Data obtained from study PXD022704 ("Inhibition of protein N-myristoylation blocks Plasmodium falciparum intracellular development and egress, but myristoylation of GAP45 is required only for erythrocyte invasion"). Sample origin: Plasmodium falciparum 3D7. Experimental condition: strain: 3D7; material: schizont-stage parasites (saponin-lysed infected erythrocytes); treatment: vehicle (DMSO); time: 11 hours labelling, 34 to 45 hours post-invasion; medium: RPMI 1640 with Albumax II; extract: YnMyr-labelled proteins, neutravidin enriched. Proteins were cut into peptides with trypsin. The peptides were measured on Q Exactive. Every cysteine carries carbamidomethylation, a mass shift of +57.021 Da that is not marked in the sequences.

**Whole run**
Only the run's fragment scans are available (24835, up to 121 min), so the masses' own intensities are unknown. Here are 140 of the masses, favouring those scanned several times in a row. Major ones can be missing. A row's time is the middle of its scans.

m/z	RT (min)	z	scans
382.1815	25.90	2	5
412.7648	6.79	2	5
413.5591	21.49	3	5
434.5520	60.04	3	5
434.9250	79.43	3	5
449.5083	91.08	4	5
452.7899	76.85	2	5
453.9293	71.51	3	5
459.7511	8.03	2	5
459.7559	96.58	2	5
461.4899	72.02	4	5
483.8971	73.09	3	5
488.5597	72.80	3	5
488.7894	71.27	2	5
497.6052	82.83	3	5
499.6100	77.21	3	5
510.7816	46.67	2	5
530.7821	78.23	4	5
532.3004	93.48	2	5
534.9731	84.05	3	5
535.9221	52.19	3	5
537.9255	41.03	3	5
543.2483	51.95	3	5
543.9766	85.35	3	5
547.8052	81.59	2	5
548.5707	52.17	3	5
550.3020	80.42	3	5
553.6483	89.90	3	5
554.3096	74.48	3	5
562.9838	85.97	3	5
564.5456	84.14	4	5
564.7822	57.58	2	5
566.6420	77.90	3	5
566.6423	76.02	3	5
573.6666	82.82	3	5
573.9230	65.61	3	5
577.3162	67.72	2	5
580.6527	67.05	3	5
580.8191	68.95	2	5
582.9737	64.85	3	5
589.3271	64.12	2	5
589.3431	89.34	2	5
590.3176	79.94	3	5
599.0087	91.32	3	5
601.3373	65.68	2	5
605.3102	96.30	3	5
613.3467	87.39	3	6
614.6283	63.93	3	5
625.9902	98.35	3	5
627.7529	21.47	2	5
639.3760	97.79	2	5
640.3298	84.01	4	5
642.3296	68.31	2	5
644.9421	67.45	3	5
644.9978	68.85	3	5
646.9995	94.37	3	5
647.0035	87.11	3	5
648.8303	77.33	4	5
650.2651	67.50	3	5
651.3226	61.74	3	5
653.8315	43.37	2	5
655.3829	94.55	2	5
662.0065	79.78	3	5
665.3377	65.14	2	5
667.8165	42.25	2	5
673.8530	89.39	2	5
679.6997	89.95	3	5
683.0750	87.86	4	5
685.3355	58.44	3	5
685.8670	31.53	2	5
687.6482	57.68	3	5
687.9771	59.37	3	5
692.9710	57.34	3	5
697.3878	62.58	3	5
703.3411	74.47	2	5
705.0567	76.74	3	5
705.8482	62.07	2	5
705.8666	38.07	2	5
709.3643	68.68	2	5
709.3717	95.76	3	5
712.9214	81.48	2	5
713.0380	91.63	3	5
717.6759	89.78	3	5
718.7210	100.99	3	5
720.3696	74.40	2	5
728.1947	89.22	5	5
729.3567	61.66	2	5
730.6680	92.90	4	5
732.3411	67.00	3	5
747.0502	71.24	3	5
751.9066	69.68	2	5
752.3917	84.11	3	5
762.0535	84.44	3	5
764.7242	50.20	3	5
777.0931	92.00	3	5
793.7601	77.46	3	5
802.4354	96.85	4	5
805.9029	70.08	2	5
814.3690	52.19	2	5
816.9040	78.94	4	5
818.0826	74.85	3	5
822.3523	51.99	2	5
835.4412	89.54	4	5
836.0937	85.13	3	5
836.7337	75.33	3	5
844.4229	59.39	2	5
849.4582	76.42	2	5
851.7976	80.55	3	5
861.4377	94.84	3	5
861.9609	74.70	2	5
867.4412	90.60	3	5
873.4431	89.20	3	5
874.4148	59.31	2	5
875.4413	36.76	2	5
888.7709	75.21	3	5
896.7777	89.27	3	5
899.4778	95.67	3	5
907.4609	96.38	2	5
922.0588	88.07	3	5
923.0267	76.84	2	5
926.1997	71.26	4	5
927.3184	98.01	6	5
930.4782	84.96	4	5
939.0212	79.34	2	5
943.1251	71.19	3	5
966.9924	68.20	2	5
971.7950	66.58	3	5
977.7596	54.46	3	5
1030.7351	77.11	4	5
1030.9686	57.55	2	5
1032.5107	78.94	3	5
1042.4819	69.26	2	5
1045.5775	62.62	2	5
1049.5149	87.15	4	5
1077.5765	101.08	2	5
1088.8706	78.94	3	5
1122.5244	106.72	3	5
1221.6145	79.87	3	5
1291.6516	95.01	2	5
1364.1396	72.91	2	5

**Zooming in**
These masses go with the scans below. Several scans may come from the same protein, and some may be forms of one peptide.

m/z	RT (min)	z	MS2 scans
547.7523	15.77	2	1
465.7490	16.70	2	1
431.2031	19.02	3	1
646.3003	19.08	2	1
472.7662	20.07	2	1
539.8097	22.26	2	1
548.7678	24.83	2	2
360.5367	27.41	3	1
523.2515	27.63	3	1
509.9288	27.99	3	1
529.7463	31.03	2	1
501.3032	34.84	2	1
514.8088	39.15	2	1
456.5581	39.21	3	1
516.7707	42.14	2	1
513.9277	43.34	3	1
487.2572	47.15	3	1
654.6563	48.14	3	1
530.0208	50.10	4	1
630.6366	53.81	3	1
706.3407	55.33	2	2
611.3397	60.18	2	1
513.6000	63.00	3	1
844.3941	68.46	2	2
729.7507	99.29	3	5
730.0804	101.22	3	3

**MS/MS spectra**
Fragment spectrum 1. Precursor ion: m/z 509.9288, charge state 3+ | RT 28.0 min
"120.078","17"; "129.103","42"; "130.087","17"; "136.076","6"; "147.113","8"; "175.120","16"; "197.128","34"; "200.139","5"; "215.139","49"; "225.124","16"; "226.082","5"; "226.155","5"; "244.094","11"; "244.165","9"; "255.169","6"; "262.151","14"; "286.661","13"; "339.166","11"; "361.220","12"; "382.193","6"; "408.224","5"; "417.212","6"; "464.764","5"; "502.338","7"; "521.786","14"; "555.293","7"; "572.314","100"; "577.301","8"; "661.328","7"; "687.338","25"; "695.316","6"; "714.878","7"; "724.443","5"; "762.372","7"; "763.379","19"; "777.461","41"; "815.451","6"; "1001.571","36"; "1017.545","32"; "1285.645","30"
Proposed sequence: ELNENLKDPNVSR
Match confidence: confident, 99%
Assigned peaks:
175.120  y1+
215.139  a2+
225.124  b2-H2O+
226.082  int. NE-H2O
244.094  int. NE
262.151  y2+
286.661  y5++
339.166  b3-H2O+
361.220  y3+
408.224  y7++
464.764  y8++
521.786  y9++
555.293  y5-NH3+
572.314  y5+
577.301  y10-H2O++
687.338  y6+
815.451  y7+
1285.645  y11+

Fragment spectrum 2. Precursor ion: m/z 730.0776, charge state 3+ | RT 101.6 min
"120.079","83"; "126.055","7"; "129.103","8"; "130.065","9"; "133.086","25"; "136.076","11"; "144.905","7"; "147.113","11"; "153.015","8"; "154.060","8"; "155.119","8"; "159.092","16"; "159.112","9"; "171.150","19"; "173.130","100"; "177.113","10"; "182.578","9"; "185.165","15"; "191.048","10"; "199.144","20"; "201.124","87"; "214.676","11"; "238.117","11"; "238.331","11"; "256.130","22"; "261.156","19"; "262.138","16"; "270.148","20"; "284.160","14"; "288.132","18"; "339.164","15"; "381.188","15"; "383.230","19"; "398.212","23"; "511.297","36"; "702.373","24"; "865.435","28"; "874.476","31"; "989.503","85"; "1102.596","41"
Proposed sequence: LSSSVVVITSLLN[Deamidated]SLYLHNK
Match confidence: fairly confident, 90%
Assigned peaks:
129.103  y1-H2O+
136.076  imm(Y)
147.113  y1+
171.150  int. VV-CO
173.130  a2+
199.144  int. VV
201.124  b2+
261.156  y2+
270.148  b3-H2O+
381.188  y3-NH3+
398.212  y3+
511.297  y4+
702.373  y12++
874.476  y7+
989.503  y8+
1102.596  y9+

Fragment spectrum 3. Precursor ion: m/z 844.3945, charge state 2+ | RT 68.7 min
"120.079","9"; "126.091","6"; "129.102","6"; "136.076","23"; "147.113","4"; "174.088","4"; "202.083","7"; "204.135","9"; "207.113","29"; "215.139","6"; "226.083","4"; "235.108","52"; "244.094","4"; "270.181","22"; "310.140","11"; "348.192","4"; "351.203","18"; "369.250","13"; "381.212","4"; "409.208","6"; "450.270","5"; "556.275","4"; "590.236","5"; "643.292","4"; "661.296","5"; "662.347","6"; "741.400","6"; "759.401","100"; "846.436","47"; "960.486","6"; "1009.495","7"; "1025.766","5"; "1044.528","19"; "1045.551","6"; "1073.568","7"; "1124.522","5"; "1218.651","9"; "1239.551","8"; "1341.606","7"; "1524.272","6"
Proposed sequence: YAITDDYSPPDVFGK
Match confidence: confident, 99%
Assigned peaks:
120.079  imm(F)
129.102  y1-H2O+
136.076  imm(Y)
147.113  y1+
204.135  y2+
207.113  a2+
215.139  int. IT
235.108  b2+
310.140  int. PPD
348.192  b3+
351.203  y3+
409.208  int. PPDV
450.270  y4+
556.275  int. PPDVF
662.347  y6+
741.400  y7-H2O+
759.401  y7+
846.436  y8+
1009.495  y9+
1124.522  y10+
1239.551  y11+

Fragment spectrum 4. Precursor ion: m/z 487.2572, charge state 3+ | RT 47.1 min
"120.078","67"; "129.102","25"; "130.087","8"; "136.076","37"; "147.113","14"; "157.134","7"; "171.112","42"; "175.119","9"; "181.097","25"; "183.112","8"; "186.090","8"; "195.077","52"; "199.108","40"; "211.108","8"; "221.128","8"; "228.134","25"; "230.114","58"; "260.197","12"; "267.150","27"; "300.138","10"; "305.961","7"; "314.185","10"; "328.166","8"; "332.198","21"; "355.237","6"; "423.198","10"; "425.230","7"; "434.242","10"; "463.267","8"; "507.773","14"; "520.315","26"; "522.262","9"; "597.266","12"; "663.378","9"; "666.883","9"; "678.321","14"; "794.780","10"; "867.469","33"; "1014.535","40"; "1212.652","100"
Proposed sequence: unknown

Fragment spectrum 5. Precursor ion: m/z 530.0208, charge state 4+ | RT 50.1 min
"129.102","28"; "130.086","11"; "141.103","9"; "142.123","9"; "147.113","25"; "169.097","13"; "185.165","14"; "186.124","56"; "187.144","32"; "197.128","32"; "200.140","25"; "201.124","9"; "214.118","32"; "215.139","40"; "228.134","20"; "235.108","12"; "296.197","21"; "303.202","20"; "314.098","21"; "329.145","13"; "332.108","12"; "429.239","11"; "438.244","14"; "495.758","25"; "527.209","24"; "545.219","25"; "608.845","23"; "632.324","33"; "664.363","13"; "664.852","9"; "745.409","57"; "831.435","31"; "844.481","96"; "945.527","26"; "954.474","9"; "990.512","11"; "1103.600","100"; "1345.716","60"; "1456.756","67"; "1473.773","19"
Proposed sequence: NVDSEVQEIIDEKDEKVK
Match confidence: confident, 99%
Assigned peaks:
129.102  y1-H2O+
130.086  y1-NH3+
147.113  y1+
186.124  a2+
200.140  int. VQ-CO
214.118  b2+
228.134  int. VQ
314.098  int. DSE-H2O
329.145  b3+
332.108  int. DSE
429.239  y7-H2O++
438.244  y7++
495.758  y8++
527.209  b5-H2O+
545.219  b5+
608.845  y10++
664.363  y11-H2O++
664.852  y11-NH3++
990.512  y8+
1103.600  y9+
1345.716  y11+
1456.756  y12-NH3+
1473.773  y12+

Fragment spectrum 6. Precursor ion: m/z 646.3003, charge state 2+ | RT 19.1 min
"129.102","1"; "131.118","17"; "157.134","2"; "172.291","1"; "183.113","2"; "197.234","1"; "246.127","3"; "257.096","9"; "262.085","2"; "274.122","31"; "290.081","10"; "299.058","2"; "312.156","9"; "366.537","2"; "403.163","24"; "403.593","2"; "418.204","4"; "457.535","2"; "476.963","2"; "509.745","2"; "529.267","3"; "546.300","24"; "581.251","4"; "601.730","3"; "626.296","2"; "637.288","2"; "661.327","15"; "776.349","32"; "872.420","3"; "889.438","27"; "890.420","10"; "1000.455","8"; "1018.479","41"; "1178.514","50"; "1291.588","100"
Proposed sequence: LCELDDNREK
Match confidence: confident, 99%
Assigned peaks:
129.102  y1-H2O+
246.127  a2+
262.085  int. CE-CO
274.122  b2+
290.081  int. CE
403.163  b3+
509.745  y8++
529.267  y4-NH3+
546.300  y4+
581.251  y9-NH3++
661.327  y5+
776.349  y6+
872.420  y7-NH3+
889.438  y7+
1018.479  y8+
1178.514  y9+
1291.588  parent+

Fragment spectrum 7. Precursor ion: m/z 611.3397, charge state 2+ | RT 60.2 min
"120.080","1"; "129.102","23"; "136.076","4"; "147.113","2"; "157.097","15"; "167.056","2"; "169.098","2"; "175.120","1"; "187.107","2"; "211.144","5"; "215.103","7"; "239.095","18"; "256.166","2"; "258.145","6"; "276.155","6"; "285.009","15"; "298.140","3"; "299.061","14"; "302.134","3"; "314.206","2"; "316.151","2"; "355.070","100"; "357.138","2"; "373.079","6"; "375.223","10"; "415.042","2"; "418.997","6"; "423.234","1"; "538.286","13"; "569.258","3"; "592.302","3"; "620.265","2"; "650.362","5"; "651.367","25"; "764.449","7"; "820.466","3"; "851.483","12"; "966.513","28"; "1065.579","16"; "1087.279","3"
Proposed sequence: GVVDSIIYVEK
Match confidence: confident, 99%
Assigned peaks:
129.102  a2+
136.076  imm(Y)
147.113  y1+
157.097  b2+
187.107  int. VD-CO
215.103  int. VD
256.166  b3+
258.145  y2-H2O+
276.155  y2+
298.140  int. DSI-H2O
302.134  int. VDS
314.206  int. SII
316.151  int. DSI
375.223  y3+
538.286  y4+
651.367  y5+
764.449  y6+
851.483  y7+
966.513  y8+
1065.579  y9+

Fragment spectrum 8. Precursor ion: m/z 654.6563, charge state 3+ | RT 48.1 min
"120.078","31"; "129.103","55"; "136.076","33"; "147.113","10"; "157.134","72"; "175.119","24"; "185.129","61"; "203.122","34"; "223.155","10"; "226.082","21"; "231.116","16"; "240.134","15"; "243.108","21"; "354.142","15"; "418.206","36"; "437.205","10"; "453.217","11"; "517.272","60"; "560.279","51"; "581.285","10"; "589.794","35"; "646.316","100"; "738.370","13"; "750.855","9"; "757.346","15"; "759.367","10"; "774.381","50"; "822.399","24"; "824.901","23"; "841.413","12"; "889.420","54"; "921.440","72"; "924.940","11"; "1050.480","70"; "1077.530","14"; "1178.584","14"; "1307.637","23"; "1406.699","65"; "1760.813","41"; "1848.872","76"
Proposed sequence: LAENQVEKEFQEVNER
Match confidence: confident, 99%
Assigned peaks:
120.078  imm(F)
157.134  a2+
175.119  y1+
185.129  b2+
243.108  int. NQ
418.206  y3+
517.272  y4+
581.285  y9-NH3++
589.794  y9++
646.316  y5+
757.346  y6-NH3+
759.367  y12-NH3++
774.381  y6+
824.901  y13++
889.420  y14++
921.440  y7+
924.940  y15++
1050.480  y8+
1178.584  y9+
1307.637  y10+
1406.699  y11+
1760.813  y14-NH3+
1848.872  y15+

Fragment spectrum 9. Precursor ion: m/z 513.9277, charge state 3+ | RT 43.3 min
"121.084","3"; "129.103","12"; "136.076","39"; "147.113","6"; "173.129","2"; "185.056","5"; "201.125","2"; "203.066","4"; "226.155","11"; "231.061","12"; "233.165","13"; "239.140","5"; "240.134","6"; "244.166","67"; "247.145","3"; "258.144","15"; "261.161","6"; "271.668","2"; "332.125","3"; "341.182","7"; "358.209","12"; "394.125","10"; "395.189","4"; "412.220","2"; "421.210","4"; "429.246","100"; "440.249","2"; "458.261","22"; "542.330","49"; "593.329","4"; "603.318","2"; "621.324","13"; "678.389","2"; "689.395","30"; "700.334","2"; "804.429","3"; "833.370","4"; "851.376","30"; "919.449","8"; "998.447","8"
Proposed sequence: KESLYN[Deamidated]DFIANPK
Match confidence: confident, 99%
Assigned peaks:
129.103  y1-H2O+
136.076  imm(Y)
147.113  y1+
173.129  int. SL-CO
201.125  int. SL
203.066  int. N[Deamidated]D-CO
226.155  y2-H2O+
231.061  int. N[Deamidated]D
233.165  int. FI-CO
240.134  b2-H2O+
244.166  y2+
258.144  b2+
261.161  int. FI
271.668  y5++
341.182  y3-NH3+
358.209  y3+
394.125  int. YN[Deamidated]D
412.220  y4-NH3+
429.246  y4+
440.249  b4-H2O+
458.261  b4+
542.330  y5+
593.329  a5+
603.318  b5-H2O+
621.324  b5+
689.395  y6+
804.429  y7+
833.370  b7-H2O+
851.376  b7+
919.449  y8+
998.447  b8+

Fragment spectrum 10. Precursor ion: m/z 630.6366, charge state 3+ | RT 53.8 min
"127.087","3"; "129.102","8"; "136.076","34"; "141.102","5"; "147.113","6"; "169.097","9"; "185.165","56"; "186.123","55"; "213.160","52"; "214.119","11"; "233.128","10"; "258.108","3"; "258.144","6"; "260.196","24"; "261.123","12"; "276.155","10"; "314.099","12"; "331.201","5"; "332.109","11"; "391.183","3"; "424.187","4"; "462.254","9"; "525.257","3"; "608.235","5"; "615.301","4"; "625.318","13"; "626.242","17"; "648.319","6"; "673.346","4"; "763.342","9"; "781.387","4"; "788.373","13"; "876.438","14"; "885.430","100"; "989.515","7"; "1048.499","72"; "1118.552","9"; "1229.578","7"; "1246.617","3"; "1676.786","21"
Against scan 5, this peptide measures about 227.17 Da lighter. The peaks in common include that scan's b2+ and y1+. Shifted by that mass: scan 5's y8+ to 763.342 (y6+ here), y9+ to 876.438 (y7+ here), y11+ to 1118.552 (y9+ here), y12+ to 1246.617 (y10+ here).
Proposed sequence: NVDSEVQEIIDEKDEK
Match confidence: confident, 99%
Assigned peaks:
129.102  y1-H2O+
147.113  y1+
186.123  a2+
214.119  b2+
258.144  y2-H2O+
276.155  y2+
314.099  int. DSE-H2O
332.109  int. DSE
391.183  y3+
615.301  y10-NH3++
648.319  y5+
673.346  y11++
763.342  y6+
781.387  y13++
876.438  y7+
989.515  y8+
1118.552  y9+
1246.617  y10+
1676.786  y14+

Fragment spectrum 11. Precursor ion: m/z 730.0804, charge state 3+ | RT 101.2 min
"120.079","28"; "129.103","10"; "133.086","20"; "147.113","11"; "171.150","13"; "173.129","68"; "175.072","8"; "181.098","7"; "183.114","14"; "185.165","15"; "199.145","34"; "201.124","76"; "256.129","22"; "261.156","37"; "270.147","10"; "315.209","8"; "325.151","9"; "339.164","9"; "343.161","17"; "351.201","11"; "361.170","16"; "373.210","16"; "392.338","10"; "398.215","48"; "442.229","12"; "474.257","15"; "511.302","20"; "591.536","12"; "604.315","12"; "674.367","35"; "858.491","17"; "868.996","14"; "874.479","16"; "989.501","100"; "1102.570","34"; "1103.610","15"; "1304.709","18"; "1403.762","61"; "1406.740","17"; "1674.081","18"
The same precursor as scan 2 and at about the same time. Shared peaks include scan 2's b2+, y1+, y2+, y3+, y4+, y7+ and y8+.
Proposed sequence: LSSSVVVITSLLN[Deamidated]SLYLHNK
Match confidence: confident, 99%
Assigned peaks:
129.103  y1-H2O+
147.113  y1+
171.150  int. VV-CO
173.129  a2+
175.072  int. SS
183.114  b2-H2O+
199.145  int. VV
201.124  b2+
261.156  y2+
270.147  b3-H2O+
361.170  int. SSSV
373.210  int. SSVV
398.215  y3+
474.257  b5+
511.302  y4+
674.367  y5+
874.479  y7+
989.501  y8+
1403.762  y12+

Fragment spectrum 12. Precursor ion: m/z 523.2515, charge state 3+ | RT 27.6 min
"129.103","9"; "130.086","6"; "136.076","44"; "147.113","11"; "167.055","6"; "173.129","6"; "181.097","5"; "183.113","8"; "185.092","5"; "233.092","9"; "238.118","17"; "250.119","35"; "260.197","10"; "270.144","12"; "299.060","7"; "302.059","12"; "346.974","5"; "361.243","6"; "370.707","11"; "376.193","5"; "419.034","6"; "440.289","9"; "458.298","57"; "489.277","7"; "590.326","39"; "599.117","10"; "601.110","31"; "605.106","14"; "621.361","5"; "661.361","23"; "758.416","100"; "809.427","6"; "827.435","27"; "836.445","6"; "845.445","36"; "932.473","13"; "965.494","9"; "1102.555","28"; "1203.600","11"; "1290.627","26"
Proposed sequence: NYSTHENTYPTLK
Match confidence: confident, 99%
Assigned peaks:
129.103  y1-H2O+
130.086  y1-NH3+
136.076  imm(Y)
147.113  y1+
250.119  a2+
260.197  y2+
361.243  y3+
440.289  y4-H2O+
458.298  y4+
621.361  y5+
836.445  y7+
965.494  y8+
1102.555  y9+
1203.600  y10+
1290.627  y11+
Likely co-fragmented peptide: LSSPATLNSR/2 at m/z 523.28, with y3+ 376.193, y4+ 489.277, y5+ 590.326, y6+ 661.361, y7+ 758.416, y8+ 845.445, y9+ 932.473

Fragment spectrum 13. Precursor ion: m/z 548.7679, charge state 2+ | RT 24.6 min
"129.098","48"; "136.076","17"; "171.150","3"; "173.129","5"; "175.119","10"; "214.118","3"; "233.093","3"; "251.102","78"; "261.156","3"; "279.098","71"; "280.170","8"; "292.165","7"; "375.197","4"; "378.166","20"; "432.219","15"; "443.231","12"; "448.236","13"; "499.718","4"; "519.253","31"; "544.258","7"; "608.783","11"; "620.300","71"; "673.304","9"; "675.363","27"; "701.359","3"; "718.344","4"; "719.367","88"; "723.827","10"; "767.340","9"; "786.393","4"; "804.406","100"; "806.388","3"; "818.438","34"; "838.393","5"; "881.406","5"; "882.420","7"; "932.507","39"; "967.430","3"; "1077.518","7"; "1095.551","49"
Proposed sequence: DYVVTSGGGGGK
Match confidence: confident, 99%
Assigned peaks:
136.076  imm(Y)
251.102  a2+
261.156  y3+
279.098  b2+
375.197  y5+
378.166  b3+
432.219  y6+
519.253  y7+
620.300  y8+
701.359  y9-H2O+
719.367  y9+
818.438  y10+

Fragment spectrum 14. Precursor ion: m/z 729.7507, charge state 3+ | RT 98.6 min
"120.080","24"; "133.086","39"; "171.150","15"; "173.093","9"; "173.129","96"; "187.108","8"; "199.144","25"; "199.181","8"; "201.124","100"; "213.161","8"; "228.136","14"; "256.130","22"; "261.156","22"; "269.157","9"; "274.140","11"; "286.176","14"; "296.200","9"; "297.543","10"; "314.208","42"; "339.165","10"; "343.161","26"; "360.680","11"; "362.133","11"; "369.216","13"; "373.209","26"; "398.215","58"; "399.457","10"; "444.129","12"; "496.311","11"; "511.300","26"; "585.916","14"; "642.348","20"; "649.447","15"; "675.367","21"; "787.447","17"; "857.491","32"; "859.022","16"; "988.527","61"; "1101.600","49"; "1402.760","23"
Against scan 2, this peptide measures about 0.98 Da lighter. The peaks in common include scan 2's b2+, y2+, y3+ and y4+. Moved by the same mass: scan 2's y8+ to 988.527, y9+ to 1101.600.
Proposed sequence: LSSSVVVITSLLNSLYLHNK
Match confidence: fairly confident, 90%
Assigned peaks:
171.150  int. VV-CO
173.129  a2+
187.108  int. SV
199.144  int. VV
201.124  b2+
213.161  int. VI
228.136  int. LN
256.130  int. SSV-H2O
261.156  y2+
274.140  int. SSV
286.176  int. SVV
314.208  int. VIT
373.209  int. SSVV
398.215  y3+
511.300  y4+
787.447  y6+
988.527  y8+
1101.600  y9+
1402.760  y12+

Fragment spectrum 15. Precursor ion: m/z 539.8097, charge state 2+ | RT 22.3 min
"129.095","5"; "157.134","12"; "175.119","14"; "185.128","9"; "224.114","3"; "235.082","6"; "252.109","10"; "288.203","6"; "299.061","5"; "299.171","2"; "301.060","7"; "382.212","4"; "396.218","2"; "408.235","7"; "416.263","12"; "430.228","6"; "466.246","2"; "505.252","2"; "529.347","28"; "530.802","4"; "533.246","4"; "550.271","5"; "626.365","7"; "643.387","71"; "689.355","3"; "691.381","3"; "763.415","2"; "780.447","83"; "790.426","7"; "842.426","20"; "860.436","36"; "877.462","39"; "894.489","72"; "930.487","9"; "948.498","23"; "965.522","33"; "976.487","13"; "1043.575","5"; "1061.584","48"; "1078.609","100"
Proposed sequence: LANHNLQLR
Match confidence: confident, 99%
Assigned peaks:
157.134  a2+
175.119  y1+
185.128  b2+
224.114  int. NH-CO
252.109  int. NH
288.203  y2+
299.171  b3+
382.212  y6-NH3++
416.263  y3+
529.347  y4+
530.802  parent-H2O++
533.246  b5-NH3+
550.271  b5+
626.365  y5-NH3+
643.387  y5+
763.415  y6-NH3+
780.447  y6+
877.462  y7-NH3+
894.489  y7+
948.498  y8-NH3+
965.522  y8+
1078.609  parent+

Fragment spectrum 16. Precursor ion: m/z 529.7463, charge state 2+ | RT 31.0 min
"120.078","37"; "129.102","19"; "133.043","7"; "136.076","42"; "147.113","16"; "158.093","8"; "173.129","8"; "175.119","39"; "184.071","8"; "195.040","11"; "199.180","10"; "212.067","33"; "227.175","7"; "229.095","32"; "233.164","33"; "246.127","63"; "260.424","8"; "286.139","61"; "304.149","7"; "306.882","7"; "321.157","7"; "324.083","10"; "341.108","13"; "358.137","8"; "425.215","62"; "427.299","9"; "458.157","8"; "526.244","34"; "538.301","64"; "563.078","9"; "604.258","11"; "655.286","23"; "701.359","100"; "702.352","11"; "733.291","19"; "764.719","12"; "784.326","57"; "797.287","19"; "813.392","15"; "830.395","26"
Proposed sequence: NNEYISYR
Match confidence: confident, 98%
Assigned peaks:
136.076  imm(Y)
158.093  y1-NH3+
175.119  y1+
212.067  b2-NH3+
229.095  b2+
321.157  y2-NH3+
341.108  b3-NH3+
358.137  b3+
425.215  y3+
538.301  y4+
701.359  y5+
813.392  y6-NH3+
830.395  y6+

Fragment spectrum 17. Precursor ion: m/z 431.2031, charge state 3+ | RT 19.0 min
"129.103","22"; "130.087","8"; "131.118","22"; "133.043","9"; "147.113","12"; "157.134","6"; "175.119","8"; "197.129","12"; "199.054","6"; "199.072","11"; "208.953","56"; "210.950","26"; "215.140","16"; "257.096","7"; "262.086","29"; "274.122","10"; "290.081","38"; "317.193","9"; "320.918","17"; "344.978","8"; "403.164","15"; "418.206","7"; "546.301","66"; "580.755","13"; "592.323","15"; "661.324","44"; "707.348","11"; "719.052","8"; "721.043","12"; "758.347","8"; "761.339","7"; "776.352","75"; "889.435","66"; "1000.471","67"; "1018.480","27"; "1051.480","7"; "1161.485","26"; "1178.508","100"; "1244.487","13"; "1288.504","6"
The same neutral mass as scan 6, at another charge and at about the same time. Recurring here: scan 6's b2+, b3+, y4+, y5+, y6+, y7+, y8+ and y9+.
Proposed sequence: LCELDDNREK
Match confidence: confident, 99%
Assigned peaks:
129.103  y1-H2O+
130.087  y1-NH3+
133.043  imm(C(cam))
147.113  y1+
262.086  int. CE-CO
274.122  b2+
290.081  int. CE
403.164  b3+
546.301  y4+
580.755  y9-H2O++
661.324  y5+
758.347  y6-H2O+
776.352  y6+
889.435  y7+
1000.471  y8-H2O+
1018.480  y8+
1161.485  y9-NH3+
1178.508  y9+

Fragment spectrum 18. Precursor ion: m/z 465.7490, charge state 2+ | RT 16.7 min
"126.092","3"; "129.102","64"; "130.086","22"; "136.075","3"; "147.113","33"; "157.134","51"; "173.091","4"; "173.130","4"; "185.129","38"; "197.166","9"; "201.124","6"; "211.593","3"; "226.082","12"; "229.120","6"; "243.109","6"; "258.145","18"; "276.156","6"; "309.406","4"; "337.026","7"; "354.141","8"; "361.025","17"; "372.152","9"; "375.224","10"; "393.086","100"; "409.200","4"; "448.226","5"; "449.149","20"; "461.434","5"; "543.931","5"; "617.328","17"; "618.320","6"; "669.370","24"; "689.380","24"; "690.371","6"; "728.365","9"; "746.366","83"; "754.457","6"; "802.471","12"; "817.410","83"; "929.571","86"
Proposed sequence: LAENQVEK
Match confidence: confident, 98%
Assigned peaks:
129.102  y1-H2O+
130.086  y1-NH3+
147.113  y1+
157.134  a2+
185.129  b2+
201.124  int. VE-CO
229.120  int. VE
243.109  int. NQ
258.145  y2-H2O+
276.156  y2+
354.141  int. ENQ-H2O
372.152  int. ENQ
375.224  y3+
617.328  y5+
728.365  y6-H2O+
746.366  y6+
817.410  y7+

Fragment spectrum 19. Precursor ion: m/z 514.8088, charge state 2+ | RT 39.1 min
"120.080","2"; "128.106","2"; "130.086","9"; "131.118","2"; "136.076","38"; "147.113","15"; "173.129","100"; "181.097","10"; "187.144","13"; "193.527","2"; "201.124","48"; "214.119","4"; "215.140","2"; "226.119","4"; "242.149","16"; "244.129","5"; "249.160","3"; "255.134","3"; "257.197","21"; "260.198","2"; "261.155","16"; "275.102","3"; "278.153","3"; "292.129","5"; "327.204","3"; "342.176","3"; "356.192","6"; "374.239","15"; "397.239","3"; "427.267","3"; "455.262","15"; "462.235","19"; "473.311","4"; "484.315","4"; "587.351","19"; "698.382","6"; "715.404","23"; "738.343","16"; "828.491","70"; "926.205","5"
Proposed sequence: TVLQNVINK
Match confidence: confident, 99%
Assigned peaks:
130.086  y1-NH3+
147.113  y1+
173.129  a2+
201.124  b2+
214.119  int. NV
242.149  int. LQ
244.129  y2-NH3+
261.155  y2+
327.204  int. NVI
342.176  int. QNV
356.192  int. LQN
374.239  y3+
455.262  int. VLQN
473.311  y4+
587.351  y5+
698.382  y6-NH3+
715.404  y6+
828.491  y7+

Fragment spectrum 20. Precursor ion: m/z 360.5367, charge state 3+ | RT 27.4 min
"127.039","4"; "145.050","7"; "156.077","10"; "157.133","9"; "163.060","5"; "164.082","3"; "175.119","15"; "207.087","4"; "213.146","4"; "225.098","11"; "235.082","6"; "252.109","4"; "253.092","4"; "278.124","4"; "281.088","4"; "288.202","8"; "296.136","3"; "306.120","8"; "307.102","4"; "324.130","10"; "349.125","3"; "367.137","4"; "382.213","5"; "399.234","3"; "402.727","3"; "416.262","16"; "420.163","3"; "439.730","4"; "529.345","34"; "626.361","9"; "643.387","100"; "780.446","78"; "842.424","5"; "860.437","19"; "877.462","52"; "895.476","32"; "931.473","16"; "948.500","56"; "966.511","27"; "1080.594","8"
Compared with scan 15, this peptide measures about 0.98 Da heavier. The peaks in common include that scan's y1+, y2+, y3+, y4+, y5+ and y6+. Shifted by that mass: scan 15's y7+ to 895.476, y8+ to 966.511.
Proposed sequence: LAN[Deamidated]HNLQLR
Match confidence: confident, 98%
Assigned peaks:
157.133  a2+
175.119  y1+
225.098  int. N[Deamidated]H-CO
252.109  int. HN
253.092  int. N[Deamidated]H
288.202  y2+
324.130  int. AN[Deamidated]H
367.137  int. N[Deamidated]HN
382.213  y6-NH3++
399.234  y3-NH3+
416.262  y3+
439.730  y7-NH3++
529.345  y4+
626.361  y5-NH3+
643.387  y5+
780.446  y6+
895.476  y7+
966.511  y8+

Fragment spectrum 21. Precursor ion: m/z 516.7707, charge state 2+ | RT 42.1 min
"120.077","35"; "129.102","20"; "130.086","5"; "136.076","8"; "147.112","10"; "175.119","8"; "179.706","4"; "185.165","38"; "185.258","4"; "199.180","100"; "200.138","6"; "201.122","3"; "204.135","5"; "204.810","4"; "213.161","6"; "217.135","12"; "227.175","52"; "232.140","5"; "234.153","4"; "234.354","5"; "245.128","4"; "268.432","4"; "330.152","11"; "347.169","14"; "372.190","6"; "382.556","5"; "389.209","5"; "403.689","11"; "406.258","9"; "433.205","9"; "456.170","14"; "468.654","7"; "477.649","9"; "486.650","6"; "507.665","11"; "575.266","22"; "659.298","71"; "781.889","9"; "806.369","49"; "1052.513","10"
Proposed sequence: IIFPENN[Deamidated]GK
Match confidence: fairly confident, 85%
Not ruled out: IIFPEN[Deamidated]NGK (doubtful, 10%)
The peaks do not settle the modification site.
Assigned peaks (best match):
129.102  y1-H2O+
130.086  y1-NH3+
147.112  y1+
199.180  a2+
204.135  y2+
217.135  int. FP-CO
227.175  b2+
245.128  int. FP
330.152  y6++
403.689  y7++
433.205  y4+
456.170  int. PENN[Deamidated]
659.298  y6+
806.369  y7+

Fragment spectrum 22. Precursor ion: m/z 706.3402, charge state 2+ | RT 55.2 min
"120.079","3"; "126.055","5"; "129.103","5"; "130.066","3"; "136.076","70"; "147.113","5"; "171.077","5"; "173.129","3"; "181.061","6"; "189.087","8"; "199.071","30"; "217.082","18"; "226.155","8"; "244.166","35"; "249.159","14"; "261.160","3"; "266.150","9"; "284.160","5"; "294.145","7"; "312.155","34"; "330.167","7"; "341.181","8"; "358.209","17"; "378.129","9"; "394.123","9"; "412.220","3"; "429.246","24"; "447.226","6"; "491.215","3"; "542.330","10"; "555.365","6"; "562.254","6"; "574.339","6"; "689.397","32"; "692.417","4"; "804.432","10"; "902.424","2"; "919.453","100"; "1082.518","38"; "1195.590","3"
Relative to scan 9, this peptide measures about 128.10 Da lighter. The peaks in common include scan 9's y1+, y2+, y3+, y4+, y5+, y6+, y7+ and y8+. Shifted by that mass: scan 9's b4+ to 330.167 (b3+ here).
Proposed sequence: ESLYN[Deamidated]DFIANPK
Match confidence: confident, 99%
Assigned peaks:
120.079  imm(F)
129.103  y1-H2O+
136.076  imm(Y)
147.113  y1+
189.087  a2+
199.071  b2-H2O+
217.082  b2+
226.155  y2-H2O+
244.166  y2+
261.160  int. FI
312.155  b3-H2O+
330.167  b3+
341.181  y3-NH3+
358.209  y3+
378.129  int. N[Deamidated]DF
394.123  int. YN[Deamidated]D
412.220  y4-NH3+
429.246  y4+
447.226  int. DFIA
491.215  int. N[Deamidated]DFI
542.330  y5+
689.397  y6+
804.432  y7+
902.424  y8-NH3+
919.453  y8+
1082.518  y9+
1195.590  y10+

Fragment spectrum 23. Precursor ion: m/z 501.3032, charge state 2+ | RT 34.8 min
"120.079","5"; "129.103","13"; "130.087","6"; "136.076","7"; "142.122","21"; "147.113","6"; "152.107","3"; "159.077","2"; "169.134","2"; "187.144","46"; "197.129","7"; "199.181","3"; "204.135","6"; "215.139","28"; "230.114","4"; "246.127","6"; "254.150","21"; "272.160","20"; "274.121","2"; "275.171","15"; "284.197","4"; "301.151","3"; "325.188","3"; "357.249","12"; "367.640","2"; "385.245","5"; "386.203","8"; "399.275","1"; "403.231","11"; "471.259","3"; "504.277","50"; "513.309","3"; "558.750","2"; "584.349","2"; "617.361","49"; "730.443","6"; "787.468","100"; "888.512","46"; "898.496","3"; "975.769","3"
Proposed sequence: ITGLITQAGK
Match confidence: confident, 99%
Assigned peaks:
129.103  y1-H2O+
130.087  y1-NH3+
147.113  y1+
159.077  int. TG
187.144  a2+
197.129  b2-H2O+
204.135  y2+
215.139  b2+
230.114  int. TQ
254.150  b3-H2O+
272.160  b3+
275.171  y3+
284.197  int. GLI
301.151  int. TQA
357.249  a4+
385.245  b4+
386.203  y4-NH3+
403.231  y4+
504.277  y5+
617.361  y6+
730.443  y7+
787.468  y8+
888.512  y9+

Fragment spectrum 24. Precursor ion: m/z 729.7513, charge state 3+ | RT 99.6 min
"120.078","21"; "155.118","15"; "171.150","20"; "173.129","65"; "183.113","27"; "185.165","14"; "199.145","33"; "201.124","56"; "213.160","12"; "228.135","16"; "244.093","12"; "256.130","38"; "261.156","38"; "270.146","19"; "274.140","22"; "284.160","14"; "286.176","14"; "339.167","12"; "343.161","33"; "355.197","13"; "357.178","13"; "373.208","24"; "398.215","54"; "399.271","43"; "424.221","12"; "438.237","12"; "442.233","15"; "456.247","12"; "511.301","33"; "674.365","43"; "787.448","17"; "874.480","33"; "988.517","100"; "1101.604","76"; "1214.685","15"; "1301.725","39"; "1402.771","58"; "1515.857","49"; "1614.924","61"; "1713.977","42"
Same precursor as scan 14. The peaks in common include scan 14's b2+, y2+, y3+, y4+, y6+, y8+, y9+ and y12+.
Proposed sequence: LSSSVVVITSLLNSLYLHNK
Match confidence: confident, 99%
Assigned peaks:
171.150  int. VV-CO
173.129  a2+
183.113  b2-H2O+
185.165  int. VI-CO
199.145  int. VV
201.124  b2+
213.160  int. VI
228.135  int. LN
256.130  int. SSV-H2O
261.156  y2+
270.146  b3-H2O+
274.140  int. SSV
286.176  int. SVV
357.178  b4-H2O+
373.208  int. SSVV
398.215  y3+
456.247  b5-H2O+
511.301  y4+
674.365  y5+
787.448  y6+
874.480  y7+
988.517  y8+
1101.604  y9+
1214.685  y10+
1301.725  y11+
1402.771  y12+
1515.857  y13+
1614.924  y14+

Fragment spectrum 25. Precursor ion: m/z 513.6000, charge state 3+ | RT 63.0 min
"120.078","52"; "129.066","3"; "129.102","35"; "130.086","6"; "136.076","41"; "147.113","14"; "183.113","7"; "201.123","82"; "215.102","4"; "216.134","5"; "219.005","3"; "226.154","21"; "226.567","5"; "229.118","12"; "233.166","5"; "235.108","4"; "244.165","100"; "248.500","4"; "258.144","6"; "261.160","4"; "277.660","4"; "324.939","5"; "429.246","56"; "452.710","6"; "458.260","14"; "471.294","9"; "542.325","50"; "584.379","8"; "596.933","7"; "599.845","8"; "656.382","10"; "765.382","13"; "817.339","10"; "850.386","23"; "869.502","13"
Relative to scan 9, the neutral mass is about 0.98 Da lighter. The peaks in common include that scan's b2+, b4+, y1+, y2+, y4+ and y5+. Moved by the same mass: that scan's b7+ to 850.386.
Proposed sequence: KESLYNDFIANPK
Match confidence: confident, 99%
Assigned peaks:
129.102  y1-H2O+
130.086  y1-NH3+
136.076  imm(Y)
147.113  y1+
183.113  int. SL-H2O
201.123  int. SL
226.154  y2-H2O+
233.166  int. FI-CO
244.165  y2+
258.144  b2+
261.160  int. FI
429.246  y4+
458.260  b4+
542.325  y5+
850.386  b7+

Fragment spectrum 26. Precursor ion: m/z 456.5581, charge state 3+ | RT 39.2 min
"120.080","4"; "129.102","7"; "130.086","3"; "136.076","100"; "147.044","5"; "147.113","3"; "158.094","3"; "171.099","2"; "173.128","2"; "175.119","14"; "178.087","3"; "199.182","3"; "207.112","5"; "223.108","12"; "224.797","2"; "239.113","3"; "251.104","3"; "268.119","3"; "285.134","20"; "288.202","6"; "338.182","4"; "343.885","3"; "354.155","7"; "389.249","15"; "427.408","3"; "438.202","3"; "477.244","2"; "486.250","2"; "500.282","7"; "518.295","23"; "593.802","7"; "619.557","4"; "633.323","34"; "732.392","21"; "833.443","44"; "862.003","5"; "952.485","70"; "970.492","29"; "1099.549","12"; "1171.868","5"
Proposed sequence: YSFHTVDETIR
Match confidence: confident, 99%
Assigned peaks:
120.080  imm(F)
136.076  imm(Y)
158.094  y1-NH3+
175.119  y1+
223.108  a2+
239.113  int. HT
251.104  b2+
268.119  b4++
285.134  int. FH
288.202  y2+
338.182  int. HTV
389.249  y3+
477.244  y8-NH3++
500.282  y4-H2O+
518.295  y4+
593.802  y10-H2O++
633.323  y5+
732.392  y6+
833.443  y7+
952.485  y8-H2O+
970.492  y8+
1099.549  y9-H2O+

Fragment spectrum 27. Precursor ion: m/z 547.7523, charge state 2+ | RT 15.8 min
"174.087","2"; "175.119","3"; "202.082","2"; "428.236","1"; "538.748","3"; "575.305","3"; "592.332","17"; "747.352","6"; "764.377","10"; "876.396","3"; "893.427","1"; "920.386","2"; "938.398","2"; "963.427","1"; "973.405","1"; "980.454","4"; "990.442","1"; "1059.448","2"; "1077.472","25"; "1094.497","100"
Proposed sequence: NSEGDFNRR
Match confidence: confident, 99%
Assigned peaks:
174.087  a2+
175.119  y1+
202.082  b2+
428.236  y3-NH3+
538.748  parent-H2O++
575.305  y4-NH3+
592.332  y4+
747.352  y6-NH3+
764.377  y6+
876.396  y7-NH3+
893.427  y7+
920.386  b8+
963.427  y8-NH3+
980.454  y8+
1094.497  parent+

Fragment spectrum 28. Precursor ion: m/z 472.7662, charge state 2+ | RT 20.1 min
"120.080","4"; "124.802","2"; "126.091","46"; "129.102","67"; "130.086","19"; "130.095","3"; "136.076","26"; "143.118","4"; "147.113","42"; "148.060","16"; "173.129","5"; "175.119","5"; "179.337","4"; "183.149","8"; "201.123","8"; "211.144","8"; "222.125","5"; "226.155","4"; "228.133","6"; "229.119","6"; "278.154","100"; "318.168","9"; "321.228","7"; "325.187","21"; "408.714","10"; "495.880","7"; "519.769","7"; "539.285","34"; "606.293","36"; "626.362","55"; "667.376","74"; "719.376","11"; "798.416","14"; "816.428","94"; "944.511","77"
Proposed sequence: KPLNVDMK
Match confidence: confident, 99%
Assigned peaks:
129.102  y1-H2O+
130.086  y1-NH3+
147.113  y1+
183.149  int. PL-CO
211.144  int. PL
226.155  b2+
228.133  int. LN
278.154  y2+
321.228  b3-H2O+
325.187  b6-H2O++
408.714  y7++
539.285  int. PLNVD
606.293  y5+
667.376  b6+
719.376  y6+
798.416  b7+
816.428  y7+

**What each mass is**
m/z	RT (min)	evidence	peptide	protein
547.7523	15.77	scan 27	NSEGDFNRR	TMEM205-like domain-containing protein (Q8I546)
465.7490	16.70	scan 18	LAENQVEK	Plasmodium RESA N-terminal domain-containing protein (Q8I3F1)
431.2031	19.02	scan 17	LCELDDNREK	Plasmodium RESA N-terminal domain-containing protein (Q8I3F1)
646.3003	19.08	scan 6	LCELDDNREK	Plasmodium RESA N-terminal domain-containing protein (Q8I3F1)
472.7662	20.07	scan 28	KPLNVDMK	Plasmodium RESA N-terminal domain-containing protein (Q8I3F1)
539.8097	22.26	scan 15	LANHNLQLR	TMEM205-like domain-containing protein (Q8I546)
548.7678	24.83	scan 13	DYVVTSGGGGGK	Guanine nucleotide-exchange factor SEC12 (Q8IIK2)
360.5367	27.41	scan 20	LAN[Deamidated]HNLQLR	TMEM205-like domain-containing protein (Q8I546)
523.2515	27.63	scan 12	NYSTHENTYPTLK	Plasmodium RESA N-terminal domain-containing protein (Q8I3F1)
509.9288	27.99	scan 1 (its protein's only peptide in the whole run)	ELNENLKDPNVSR	Uncharacterized protein (A0A5K1K9A2) (rests on one peptide)
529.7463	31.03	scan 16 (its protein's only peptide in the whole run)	NNEYISYR	Phosphoinositide-binding protein, putative (Q8IC26) (rests on one peptide)
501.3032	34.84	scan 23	ITGLITQAGK	PF3D7_0104100
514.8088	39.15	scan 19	TVLQNVINK	PF3D7_0104100
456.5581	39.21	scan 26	YSFHTVDETIR	PF3D7_0104100
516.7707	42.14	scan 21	IIFPENN[Deamidated]GK (site uncertain)	PF3D7_0104100
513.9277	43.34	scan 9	KESLYN[Deamidated]DFIANPK	TMEM205-like domain-containing protein (Q8I546)
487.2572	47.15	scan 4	unlabelled	-
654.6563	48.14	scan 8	LAENQVEKEFQEVNER	Plasmodium RESA N-terminal domain-containing protein (Q8I3F1)
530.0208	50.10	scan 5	NVDSEVQEIIDEKDEKVK	Early transcribed membrane protein 10.2 (Q8IJ76)
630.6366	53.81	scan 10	NVDSEVQEIIDEKDEK	Early transcribed membrane protein 10.2 (Q8IJ76)
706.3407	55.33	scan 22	ESLYN[Deamidated]DFIANPK	TMEM205-like domain-containing protein (Q8I546)
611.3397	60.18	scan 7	GVVDSIIYVEK	Guanine nucleotide-exchange factor SEC12 (Q8IIK2)
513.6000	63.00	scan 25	KESLYNDFIANPK	TMEM205-like domain-containing protein (Q8I546)
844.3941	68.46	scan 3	YAITDDYSPPDVFGK	Plasmodium RESA N-terminal domain-containing protein (Q8I3F1)
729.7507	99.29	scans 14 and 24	LSSSVVVITSLLNSLYLHNK	TMEM205-like domain-containing protein (Q8I546)
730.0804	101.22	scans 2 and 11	LSSSVVVITSLLN[Deamidated]SLYLHNK	TMEM205-like domain-containing protein (Q8I546)

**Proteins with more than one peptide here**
- Scans 2, 9, 11, 14, 15, 20, 22, 24, 25 and 27: 5 peptides of TMEM205-like domain-containing protein (PF3D7_1237700, Q8I546). These scans cover residues 90-98, 123-151 and 159-171 of its 210 residues.
- Scans 3, 6, 8, 12, 17, 18 and 28: 6 peptides of Plasmodium RESA N-terminal domain-containing protein (PF3D7_0532300, Q8I3F1). These scans cover residues 94-101, 185-194, 339-351, 357-371 and 442-457 of its 509 residues.
- Scans 5 and 10: 2 peptides of Early transcribed membrane protein 10.2 (PF3D7_1033200, Q8IJ76). These scans cover residues 83-100 of its 355 residues.
- Scans 7 and 13: 2 peptides of Guanine nucleotide-exchange factor SEC12 (PF3D7_1116400, Q8IIK2). These scans cover residues 21-32 and 63-73 of its 485 residues.
- Scans 19, 21, 23 and 26: 4 peptides of Putative iron transporter (PF3D7_0104100, Q8I299). These scans cover residues 146-154, 326-336, 346-355 and 587-595 of its 791 residues.